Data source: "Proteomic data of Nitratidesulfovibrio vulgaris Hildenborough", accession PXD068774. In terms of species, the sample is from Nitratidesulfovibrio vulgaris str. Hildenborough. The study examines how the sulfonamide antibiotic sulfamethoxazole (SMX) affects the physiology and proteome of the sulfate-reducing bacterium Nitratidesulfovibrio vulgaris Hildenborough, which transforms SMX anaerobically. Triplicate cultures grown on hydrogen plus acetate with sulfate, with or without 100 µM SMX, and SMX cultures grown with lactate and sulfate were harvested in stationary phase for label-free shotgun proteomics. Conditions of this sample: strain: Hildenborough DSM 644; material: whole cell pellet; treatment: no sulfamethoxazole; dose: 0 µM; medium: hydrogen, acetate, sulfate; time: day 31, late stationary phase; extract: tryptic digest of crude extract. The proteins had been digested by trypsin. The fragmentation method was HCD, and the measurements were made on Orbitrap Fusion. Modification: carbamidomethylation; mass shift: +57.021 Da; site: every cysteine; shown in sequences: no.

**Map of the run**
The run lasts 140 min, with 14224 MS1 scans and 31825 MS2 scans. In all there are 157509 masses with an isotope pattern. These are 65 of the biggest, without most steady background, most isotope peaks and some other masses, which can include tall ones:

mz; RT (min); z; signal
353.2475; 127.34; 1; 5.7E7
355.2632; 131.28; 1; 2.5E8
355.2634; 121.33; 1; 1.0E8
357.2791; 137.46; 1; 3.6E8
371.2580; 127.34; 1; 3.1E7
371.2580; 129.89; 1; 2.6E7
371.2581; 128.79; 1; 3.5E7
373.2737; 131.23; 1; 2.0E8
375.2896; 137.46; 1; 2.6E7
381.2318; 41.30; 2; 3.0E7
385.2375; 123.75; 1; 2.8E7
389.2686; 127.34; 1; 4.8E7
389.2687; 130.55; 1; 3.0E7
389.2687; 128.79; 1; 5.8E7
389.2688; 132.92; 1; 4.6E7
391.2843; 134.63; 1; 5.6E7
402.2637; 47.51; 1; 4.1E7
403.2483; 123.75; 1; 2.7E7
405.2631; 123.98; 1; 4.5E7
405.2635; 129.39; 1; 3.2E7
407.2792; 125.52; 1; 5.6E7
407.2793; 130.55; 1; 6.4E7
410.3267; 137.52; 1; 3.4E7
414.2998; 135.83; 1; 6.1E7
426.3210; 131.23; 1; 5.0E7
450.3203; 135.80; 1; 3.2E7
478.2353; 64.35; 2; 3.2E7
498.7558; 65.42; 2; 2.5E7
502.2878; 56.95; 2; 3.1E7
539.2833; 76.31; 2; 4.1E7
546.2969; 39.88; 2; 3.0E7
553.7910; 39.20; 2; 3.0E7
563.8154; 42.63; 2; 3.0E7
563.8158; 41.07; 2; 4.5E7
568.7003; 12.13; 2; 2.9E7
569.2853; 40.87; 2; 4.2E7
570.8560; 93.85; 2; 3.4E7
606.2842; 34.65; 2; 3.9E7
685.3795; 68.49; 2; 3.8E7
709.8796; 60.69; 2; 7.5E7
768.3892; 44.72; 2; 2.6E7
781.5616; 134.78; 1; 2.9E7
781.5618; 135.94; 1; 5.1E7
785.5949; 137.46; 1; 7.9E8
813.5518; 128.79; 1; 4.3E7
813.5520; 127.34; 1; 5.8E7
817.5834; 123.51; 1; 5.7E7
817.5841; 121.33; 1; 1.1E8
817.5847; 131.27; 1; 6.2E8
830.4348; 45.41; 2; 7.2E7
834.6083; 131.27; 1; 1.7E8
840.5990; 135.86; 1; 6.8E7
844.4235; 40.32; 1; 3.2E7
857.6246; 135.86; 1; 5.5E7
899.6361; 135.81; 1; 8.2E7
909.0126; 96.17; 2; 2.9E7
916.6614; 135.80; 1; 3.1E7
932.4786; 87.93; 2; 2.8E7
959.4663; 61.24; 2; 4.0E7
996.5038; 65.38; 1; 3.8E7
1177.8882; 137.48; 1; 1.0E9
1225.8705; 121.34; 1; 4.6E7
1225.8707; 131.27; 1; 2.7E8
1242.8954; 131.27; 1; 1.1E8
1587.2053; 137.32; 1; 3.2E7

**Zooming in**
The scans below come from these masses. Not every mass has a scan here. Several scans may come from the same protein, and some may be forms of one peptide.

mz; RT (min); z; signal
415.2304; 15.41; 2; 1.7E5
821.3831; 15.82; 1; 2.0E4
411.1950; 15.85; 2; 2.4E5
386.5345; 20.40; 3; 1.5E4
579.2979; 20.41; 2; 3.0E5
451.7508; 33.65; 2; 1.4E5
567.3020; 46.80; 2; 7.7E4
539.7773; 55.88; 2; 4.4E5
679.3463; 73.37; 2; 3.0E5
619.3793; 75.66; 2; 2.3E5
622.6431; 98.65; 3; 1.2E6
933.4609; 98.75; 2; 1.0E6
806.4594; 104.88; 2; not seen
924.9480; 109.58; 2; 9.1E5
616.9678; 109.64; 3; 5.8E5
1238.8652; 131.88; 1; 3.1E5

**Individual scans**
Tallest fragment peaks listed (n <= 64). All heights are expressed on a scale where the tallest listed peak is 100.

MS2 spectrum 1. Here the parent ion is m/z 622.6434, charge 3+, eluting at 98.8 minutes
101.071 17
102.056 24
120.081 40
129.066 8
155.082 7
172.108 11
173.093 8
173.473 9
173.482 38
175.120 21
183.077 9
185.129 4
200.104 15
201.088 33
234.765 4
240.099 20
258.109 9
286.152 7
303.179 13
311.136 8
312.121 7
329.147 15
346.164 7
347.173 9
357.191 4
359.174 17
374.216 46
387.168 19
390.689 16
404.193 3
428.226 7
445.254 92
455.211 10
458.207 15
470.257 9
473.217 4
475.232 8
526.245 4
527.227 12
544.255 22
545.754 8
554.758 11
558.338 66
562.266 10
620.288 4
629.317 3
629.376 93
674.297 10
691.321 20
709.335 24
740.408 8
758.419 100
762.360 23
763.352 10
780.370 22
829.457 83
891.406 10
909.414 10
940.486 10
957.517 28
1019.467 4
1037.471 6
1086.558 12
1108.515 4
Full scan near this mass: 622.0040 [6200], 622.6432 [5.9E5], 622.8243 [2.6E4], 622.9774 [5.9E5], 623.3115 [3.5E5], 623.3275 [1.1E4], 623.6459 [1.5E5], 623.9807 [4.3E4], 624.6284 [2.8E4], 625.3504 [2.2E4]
Rank 1: QAGFASFAEQAEALAAQR
Confidence: 0.99
Assignments: y7 758.419, y6 629.376, y4 445.254, y8 829.457, y5 558.338, y3 374.216, imm F 120.081, int. AE 201.088, y9 957.517, b7 709.335, imm E 102.056, b8-H2O 762.360, b8 780.370, b6-H2O 544.255, y1 175.120, b3-NH3 240.099, b7-H2O 691.321, b4-NH3 387.168, a1 101.071, b5-NH3 458.207, int. AEQ 329.147, b2 200.104, y2 303.179, y10 1086.558, a2 172.108, b9 909.414, y9-NH3 940.486, b6 562.266, b8-NH3 763.352, b9-H2O 891.406, int. AGFA 347.173, y9-H2O++ 470.257, int. EQ 258.109, b2-NH3 183.077, int. AG 129.066, int. AE-CO 173.093, b5 475.232, y7-H2O 740.408, int. AEQ-H2O 311.136, y2-NH3 286.152, y4-NH3 428.226, b10 1037.471, b10-H2O 1019.467, b11 1108.515, int. AL 185.129, y3-NH3 357.191, b4 404.193

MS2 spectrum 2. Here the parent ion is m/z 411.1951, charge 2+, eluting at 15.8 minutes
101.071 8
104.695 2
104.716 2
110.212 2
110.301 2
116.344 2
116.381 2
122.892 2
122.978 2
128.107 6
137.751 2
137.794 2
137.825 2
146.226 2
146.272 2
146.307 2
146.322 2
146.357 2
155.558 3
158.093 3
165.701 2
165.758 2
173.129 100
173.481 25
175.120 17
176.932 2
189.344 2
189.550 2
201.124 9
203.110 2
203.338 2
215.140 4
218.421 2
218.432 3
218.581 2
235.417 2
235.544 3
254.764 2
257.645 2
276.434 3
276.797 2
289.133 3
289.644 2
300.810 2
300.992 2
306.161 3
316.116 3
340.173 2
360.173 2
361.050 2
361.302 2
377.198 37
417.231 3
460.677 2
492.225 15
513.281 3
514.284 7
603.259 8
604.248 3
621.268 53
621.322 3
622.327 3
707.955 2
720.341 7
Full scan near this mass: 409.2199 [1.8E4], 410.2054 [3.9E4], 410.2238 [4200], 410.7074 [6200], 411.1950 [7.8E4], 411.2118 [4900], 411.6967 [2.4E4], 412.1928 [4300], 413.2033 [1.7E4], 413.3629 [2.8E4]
Rank 1: TVEDAMR
Confidence: 0.99
Assignments: a2 173.129, y5 621.268, y3 377.198, y1 175.120, y4 492.225, b2 201.124, y5-H2O 603.259, y6 720.341, int. EDA 316.116, y1-NH3 158.093, y2-NH3 289.133, y2 306.161, y3-NH3 360.173

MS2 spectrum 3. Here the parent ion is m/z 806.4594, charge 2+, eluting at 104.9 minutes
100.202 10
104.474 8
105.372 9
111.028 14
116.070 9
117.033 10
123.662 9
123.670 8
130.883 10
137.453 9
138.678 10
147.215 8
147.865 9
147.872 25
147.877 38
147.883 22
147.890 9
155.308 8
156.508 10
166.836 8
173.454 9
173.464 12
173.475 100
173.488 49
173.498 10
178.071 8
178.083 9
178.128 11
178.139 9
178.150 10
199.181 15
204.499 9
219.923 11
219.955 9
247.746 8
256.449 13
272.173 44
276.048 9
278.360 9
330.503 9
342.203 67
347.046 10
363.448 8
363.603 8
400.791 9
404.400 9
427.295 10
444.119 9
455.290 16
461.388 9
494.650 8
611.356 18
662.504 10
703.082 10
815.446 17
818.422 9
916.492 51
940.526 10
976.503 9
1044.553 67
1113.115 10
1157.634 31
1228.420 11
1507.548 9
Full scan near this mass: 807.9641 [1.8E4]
Rank 1: LLDIIQTGFPIEPR
Confidence: 0.99
Assignments: b3 342.203, y9 1044.553, y8 916.492, y2 272.173, y10 1157.634, y5 611.356, y7 815.446, b4 455.290, a2 199.181, a4 427.295

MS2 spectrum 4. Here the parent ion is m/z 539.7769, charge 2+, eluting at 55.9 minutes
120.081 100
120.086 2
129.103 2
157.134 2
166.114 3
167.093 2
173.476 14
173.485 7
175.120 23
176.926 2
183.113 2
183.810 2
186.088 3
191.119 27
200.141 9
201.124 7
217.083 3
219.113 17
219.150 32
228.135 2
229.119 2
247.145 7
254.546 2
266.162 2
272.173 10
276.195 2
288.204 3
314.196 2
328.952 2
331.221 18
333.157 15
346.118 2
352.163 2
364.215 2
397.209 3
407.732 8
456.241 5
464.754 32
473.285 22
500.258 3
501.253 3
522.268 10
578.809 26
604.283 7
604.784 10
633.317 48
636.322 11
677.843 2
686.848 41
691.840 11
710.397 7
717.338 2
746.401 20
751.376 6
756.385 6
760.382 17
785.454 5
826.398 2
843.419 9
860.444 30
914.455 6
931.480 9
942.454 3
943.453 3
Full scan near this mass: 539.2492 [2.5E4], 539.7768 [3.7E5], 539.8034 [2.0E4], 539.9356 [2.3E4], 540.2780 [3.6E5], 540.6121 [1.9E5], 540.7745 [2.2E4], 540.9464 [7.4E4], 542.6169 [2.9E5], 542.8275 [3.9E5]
Rank 1: FANLCGQLR
Confidence: 0.99
Assignments: imm F 120.081, y5 633.317, y7 860.444, a2 191.119, y1 175.120, y4 473.285, y6 746.401, b2 219.113, b3 333.157, y8 931.480, int. NL-CO 200.141, y7-NH3 843.419, y8-NH3 914.455, y2 288.204, int. AN 186.088, int. NL 228.135, int. CGQ 346.118

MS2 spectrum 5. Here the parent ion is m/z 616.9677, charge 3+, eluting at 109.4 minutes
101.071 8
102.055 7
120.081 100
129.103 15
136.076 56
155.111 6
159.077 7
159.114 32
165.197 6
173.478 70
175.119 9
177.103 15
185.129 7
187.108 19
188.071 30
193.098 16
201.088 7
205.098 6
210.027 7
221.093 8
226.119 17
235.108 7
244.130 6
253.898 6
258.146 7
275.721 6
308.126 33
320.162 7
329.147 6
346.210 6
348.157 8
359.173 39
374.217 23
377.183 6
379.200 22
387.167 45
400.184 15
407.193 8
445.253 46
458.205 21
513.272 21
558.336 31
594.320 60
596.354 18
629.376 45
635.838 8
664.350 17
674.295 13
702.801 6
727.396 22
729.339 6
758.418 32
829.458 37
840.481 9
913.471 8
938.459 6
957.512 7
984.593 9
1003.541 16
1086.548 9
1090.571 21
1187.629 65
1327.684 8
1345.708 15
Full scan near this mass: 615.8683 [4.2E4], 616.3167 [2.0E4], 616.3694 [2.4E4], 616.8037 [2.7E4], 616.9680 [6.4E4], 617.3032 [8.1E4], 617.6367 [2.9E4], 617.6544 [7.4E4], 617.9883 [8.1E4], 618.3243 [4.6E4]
Relative to scan 1, this peptide measures about 17.03 Da lighter. The peaks in common include that scan's y3, y4, y5, y6, y7, y8, y9 and y10. Shifted by that mass: scan 1's b4 to 387.167, b5 to 458.205.
Rank 1: (pyro)-QAGFASFAEQAEALAAQR
Confidence: 0.99
Assignments: imm F 120.081, y4 445.253, y6 629.376, b4 387.167, a4 359.173, y8 829.458, y7 758.418, y5 558.336, y3 374.217, b5 458.205, int. AEQA 400.184, b7-H2O 674.295, y1 175.119, y10 1086.548, int. FAE 348.157, imm Q 101.071, imm E 102.055, y9 957.512, int. ASFA 377.183, int. AEQ 329.147
Looks chimeric with: VSGYVGTPSYLMHLAQK/3 at m/z 617.65, with b2 187.108, b3 244.130, y3 346.210, b4 407.193, y5 596.354, y6 727.396, y7 840.481, y8 1003.541, y9 1090.571, y10 1187.629

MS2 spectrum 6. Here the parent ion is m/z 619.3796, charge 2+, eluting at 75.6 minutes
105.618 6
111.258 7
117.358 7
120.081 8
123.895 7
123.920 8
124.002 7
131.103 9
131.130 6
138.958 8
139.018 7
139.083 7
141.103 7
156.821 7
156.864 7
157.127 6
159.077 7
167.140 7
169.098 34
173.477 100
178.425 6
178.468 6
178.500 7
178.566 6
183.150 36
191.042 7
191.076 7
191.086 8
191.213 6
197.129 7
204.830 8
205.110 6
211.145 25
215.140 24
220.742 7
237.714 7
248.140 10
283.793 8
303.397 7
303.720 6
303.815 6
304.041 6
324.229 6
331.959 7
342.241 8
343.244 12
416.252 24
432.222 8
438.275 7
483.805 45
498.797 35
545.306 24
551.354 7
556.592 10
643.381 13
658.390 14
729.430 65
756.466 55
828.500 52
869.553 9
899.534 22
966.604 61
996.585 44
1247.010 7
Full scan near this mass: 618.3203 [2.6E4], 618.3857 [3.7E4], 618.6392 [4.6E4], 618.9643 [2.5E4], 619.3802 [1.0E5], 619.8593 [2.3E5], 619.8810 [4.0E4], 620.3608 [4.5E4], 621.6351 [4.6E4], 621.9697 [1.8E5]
Rank 1: TGIPILNLPATK
Confidence: 0.99
Assignments: y9 966.604, y7 756.466, y9++ 483.805, y4 416.252, y6 643.381, y8 869.553, int. PILN 438.275, b2 159.077, int. PILNL 551.354, int. IPI 324.229
Looks chimeric with: ELPAVAILQER/2 at m/z 619.86, with y3 432.222, y4 545.306, y5 658.390, y6 729.430, y7 828.500, y8 899.534, y9 996.585

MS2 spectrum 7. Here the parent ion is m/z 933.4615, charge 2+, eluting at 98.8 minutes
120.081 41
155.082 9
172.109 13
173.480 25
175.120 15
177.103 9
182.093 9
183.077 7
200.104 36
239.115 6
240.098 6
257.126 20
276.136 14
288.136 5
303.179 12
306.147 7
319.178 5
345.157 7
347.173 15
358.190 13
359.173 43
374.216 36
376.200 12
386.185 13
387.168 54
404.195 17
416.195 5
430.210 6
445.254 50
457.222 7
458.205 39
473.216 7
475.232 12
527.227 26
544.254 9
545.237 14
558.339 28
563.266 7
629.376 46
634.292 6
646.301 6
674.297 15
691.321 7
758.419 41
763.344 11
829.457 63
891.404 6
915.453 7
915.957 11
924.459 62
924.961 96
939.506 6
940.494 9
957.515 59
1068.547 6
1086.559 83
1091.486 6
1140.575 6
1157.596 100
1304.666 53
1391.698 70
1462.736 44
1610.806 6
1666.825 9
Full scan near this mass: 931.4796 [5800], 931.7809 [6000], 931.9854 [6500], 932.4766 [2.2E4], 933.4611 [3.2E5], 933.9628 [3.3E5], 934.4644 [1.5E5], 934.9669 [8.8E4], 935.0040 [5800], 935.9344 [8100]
Same neutral mass as scan 1, in a different charge state and at about the same time. Shared peaks include that scan's y3, y4, y5, y6, y7, y8, y9 and y10.
Rank 1: QAGFASFAEQAEALAAQR
Confidence: 0.99
Assignments: y11 1157.596, p-H2O++ isotope 924.961, y10 1086.559, y13 1391.698, y8 829.457, p-H2O++ 924.459, y9 957.515, b4-NH3 387.168, y12 1304.666, y4 445.254, y6 629.376, y14 1462.736, y7 758.419, imm F 120.081, b5-NH3 458.205, b2 200.104, y3 374.216, y5 558.339, b3 257.126, b4 404.195, y1 175.120, int. AGFA 347.173, int. AGF 276.136, b6-NH3 545.237, a2 172.109, b4-H2O 386.185, y2 303.179, a4 376.200, b5 475.232, b8-NH3 763.344, y16 1666.825, b6-H2O 544.254, y9-NH3 940.494, b2-H2O 182.093, b2-NH3 183.077, b5-H2O 457.222, b7-H2O 691.321, int. FAS 306.147, y10-H2O 1068.547, b11-NH3 1091.486, b3-H2O 239.115, y9-H2O 939.506, y11-NH3 1140.575, b3-NH3 240.098, b9-H2O 891.404, int. FAS-H2O 288.136

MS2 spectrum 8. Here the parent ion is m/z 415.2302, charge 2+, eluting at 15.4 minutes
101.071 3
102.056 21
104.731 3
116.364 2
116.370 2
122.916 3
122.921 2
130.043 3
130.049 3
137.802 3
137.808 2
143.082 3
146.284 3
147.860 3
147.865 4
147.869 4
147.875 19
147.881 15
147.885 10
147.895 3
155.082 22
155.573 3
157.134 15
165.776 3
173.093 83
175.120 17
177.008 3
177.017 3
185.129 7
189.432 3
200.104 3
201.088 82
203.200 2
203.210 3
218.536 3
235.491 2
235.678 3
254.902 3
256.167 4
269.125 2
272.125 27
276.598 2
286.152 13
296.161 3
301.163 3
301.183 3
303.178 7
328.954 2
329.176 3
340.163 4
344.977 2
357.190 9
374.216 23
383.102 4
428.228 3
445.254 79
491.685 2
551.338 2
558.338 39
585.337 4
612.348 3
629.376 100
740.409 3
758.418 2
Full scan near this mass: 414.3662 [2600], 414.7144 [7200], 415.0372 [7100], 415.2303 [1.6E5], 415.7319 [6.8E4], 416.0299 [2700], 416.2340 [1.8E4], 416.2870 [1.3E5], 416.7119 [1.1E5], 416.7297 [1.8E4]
Relative to scan 1, this peptide measures about 1036.46 Da lighter. The peaks in common include scan 1's y1, y2, y3, y4, y5, y6 and y7.
Rank 1: AEALAAQR
Confidence: 0.99
Assignments: y6 629.376, a2 173.093, b2 201.088, y4 445.254, y5 558.338, b3 272.125, y3 374.216, imm E 102.056, y1 175.120, int. AL-CO 157.134, y2-NH3 286.152, y3-NH3 357.190, y2 303.178, int. AL 185.129, int. ALA 256.167, y7-H2O 740.409, imm Q 101.071, y4-NH3 428.228, int. AQ 200.104, int. AA 143.082, y6-NH3 612.348, y7 758.418

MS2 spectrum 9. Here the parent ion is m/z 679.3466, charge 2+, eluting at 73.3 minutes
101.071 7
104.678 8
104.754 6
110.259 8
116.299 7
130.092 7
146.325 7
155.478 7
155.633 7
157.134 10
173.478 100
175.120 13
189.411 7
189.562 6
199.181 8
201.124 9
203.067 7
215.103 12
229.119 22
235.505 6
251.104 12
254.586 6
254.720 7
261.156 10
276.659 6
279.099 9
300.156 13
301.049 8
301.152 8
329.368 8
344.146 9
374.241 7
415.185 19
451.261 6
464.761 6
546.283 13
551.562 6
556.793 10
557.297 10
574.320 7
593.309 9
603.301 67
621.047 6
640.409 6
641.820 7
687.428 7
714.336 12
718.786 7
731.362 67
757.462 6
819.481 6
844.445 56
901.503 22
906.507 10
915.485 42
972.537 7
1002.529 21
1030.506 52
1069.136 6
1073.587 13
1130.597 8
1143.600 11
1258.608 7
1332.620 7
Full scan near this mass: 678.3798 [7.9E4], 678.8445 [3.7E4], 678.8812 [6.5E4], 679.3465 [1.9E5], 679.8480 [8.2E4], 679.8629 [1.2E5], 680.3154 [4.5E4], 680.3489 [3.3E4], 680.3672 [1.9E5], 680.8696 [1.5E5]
Rank 1: VDLDALQGWANR
Confidence: 0.99
Assignments: y5 603.301, y6 731.362, y7 844.445, y9 1030.506, y8 915.485, int. DLDA 415.185, int. LDA 300.156, y4 546.283, y1 175.120, b2 215.103, y6-NH3 714.336, y10 1143.600, int. DLD 344.146, y11 1258.608, imm Q 101.071

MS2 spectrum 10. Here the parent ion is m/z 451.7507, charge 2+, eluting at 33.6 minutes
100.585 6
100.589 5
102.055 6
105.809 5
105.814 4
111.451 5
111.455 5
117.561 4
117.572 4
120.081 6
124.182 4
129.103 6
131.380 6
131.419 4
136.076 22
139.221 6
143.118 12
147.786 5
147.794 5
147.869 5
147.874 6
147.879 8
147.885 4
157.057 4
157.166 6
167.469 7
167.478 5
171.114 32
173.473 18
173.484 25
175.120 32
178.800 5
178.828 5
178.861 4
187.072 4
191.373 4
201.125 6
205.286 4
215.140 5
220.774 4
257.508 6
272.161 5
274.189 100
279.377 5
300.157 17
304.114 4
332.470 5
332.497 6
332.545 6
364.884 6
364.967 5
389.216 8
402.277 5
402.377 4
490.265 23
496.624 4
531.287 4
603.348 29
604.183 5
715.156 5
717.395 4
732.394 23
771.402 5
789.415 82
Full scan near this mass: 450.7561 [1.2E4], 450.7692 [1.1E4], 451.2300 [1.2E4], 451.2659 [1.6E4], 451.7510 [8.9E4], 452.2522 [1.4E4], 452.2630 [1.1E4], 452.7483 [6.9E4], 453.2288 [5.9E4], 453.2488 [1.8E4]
Rank 1: LGELTDVR
Confidence: 0.99
Assignments: y2 274.189, y7 789.415, b2 171.114, y1 175.120, y5 603.348, y6 732.394, y4 490.265, b3 300.157, a2 143.118, y3 389.216, imm E 102.055, y7-H2O 771.402, int. LT 215.140, a3 272.161, int. GE 187.072

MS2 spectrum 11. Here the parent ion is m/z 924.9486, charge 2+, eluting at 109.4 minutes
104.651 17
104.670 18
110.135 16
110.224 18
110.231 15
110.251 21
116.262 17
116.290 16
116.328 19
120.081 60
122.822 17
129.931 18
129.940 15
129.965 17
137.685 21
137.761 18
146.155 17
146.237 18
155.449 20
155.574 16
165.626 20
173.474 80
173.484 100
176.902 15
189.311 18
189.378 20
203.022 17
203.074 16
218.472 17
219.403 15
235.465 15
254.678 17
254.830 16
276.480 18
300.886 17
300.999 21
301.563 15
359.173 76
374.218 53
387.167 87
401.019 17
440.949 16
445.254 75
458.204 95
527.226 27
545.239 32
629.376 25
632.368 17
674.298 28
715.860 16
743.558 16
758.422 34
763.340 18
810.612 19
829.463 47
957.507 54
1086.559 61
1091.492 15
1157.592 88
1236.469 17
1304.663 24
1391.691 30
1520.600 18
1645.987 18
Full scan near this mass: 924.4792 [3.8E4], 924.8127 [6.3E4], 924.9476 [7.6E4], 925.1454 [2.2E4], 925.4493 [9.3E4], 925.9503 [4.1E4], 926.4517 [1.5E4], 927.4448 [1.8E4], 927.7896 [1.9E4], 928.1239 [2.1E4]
The same neutral mass as scan 5, at another charge and at about the same time. Shared peaks include scan 5's b5, y3, y4, y6, y7, y8, y9 and y10.
Rank 1: (pyro)-QAGFASFAEQAEALAAQR
Confidence: 0.99
Assignments: b5 458.204, y11 1157.592, b4 387.167, a4 359.173, y4 445.254, y10 1086.559, imm F 120.081, y9 957.507, y3 374.218, y8 829.463, y7 758.422, b6 545.239, y13 1391.691, b7-H2O 674.298, b6-H2O 527.226, y6 629.376, y12 1304.663, b8 763.340, b11 1091.492

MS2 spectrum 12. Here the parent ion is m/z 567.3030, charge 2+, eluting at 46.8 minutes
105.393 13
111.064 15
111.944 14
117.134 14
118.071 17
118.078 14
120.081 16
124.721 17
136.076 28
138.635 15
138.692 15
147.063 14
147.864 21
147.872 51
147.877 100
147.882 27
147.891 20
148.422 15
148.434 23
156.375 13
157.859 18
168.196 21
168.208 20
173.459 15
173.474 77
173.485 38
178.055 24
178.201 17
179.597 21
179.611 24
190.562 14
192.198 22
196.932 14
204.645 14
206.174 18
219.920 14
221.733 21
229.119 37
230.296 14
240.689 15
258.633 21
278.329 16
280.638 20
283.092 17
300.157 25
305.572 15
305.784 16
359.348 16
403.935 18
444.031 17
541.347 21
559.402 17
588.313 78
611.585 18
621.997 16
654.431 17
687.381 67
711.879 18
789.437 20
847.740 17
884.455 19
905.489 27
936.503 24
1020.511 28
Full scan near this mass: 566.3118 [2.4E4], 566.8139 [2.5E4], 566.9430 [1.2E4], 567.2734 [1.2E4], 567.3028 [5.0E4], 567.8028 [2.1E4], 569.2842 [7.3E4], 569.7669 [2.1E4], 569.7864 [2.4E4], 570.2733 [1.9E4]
Rank 1: IDAFVAEVNR
Confidence: 0.75
Assignments: y5 588.313, y6 687.381, b2 229.119, y9 1020.511, y8 905.489, b3 300.157, imm F 120.081

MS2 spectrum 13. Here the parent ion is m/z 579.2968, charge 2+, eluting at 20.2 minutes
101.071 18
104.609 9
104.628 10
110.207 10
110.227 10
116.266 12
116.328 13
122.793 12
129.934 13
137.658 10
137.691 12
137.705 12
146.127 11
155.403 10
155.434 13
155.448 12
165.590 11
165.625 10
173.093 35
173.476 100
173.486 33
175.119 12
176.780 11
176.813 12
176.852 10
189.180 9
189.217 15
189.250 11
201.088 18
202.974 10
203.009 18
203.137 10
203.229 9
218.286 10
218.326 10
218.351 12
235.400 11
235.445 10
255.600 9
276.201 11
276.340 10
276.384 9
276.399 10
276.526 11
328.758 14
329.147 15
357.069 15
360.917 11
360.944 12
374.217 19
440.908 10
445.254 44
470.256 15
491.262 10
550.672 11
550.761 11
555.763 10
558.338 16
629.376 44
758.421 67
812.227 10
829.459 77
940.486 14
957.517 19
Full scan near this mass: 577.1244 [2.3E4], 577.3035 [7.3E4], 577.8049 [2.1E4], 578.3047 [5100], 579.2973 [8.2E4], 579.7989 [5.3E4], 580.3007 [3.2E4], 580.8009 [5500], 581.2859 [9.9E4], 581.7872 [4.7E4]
Compared with scan 8, the neutral mass is about 328.13 Da heavier. Shared peaks include that scan's b2, y1, y3, y4, y5, y6 and y7.
Rank 1: AEQAEALAAQR
Confidence: 0.99
Assignments: y8 829.459, y7 758.421, y6 629.376, y4 445.254, a2 173.093, y9 957.517, y3 374.217, imm Q 101.071, b2 201.088, y5 558.338, y9-H2O++ 470.256, b3 329.147, y9-NH3 940.486, y1 175.119

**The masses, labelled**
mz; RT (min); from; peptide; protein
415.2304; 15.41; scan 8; AEALAAQR; Phosphoenolpyruvate synthase (Q72B07)
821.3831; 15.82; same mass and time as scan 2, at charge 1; TVEDAMR; Phosphoenolpyruvate synthase (Q72B07)
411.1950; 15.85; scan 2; TVEDAMR; Phosphoenolpyruvate synthase (Q72B07)
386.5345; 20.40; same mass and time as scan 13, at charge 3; AEQAEALAAQR; Phosphoenolpyruvate synthase (Q72B07)
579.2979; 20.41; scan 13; AEQAEALAAQR; Phosphoenolpyruvate synthase (Q72B07)
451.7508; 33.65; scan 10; LGELTDVR; HD domain-containing protein (Q728T5)
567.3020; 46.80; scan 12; IDAFVAEVNR (uncertain); ahbA, if the peptide is right
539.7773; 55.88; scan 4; FANLCGQLR; HD domain-containing protein (Q728T5)
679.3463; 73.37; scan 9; VDLDALQGWANR; HD domain-containing protein (Q728T5)
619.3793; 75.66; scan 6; TGIPILNLPATK; ahbA
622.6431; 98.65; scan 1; QAGFASFAEQAEALAAQR; Phosphoenolpyruvate synthase (Q72B07)
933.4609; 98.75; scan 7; QAGFASFAEQAEALAAQR; Phosphoenolpyruvate synthase (Q72B07)
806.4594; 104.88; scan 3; LLDIIQTGFPIEPR; ahbA
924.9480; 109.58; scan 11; (pyro)-QAGFASFAEQAEALAAQR; Phosphoenolpyruvate synthase (Q72B07)
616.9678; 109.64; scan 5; (pyro)-QAGFASFAEQAEALAAQR; Phosphoenolpyruvate synthase (Q72B07)
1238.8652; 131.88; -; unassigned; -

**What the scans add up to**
- Scans 1, 2, 5, 7, 8, 11 and 13: 4 peptides of Phosphoenolpyruvate synthase (DVU_1833, Q72B07). These scans cover residues 1163-1187 of its 1191 residues.
- Scans 3 and 6: 2 peptides of Siroheme decarboxylase alpha subunit (ahbA, Q72DS5). These scans cover residues 36-49 and 154-165 of its 176 residues. Scan 12 may belong here too.
- Scans 4, 9 and 10: 3 peptides of HD domain-containing protein (DVU_2517, Q728T5). These scans cover residues 177-184, 200-208 and 337-348 of its 413 residues.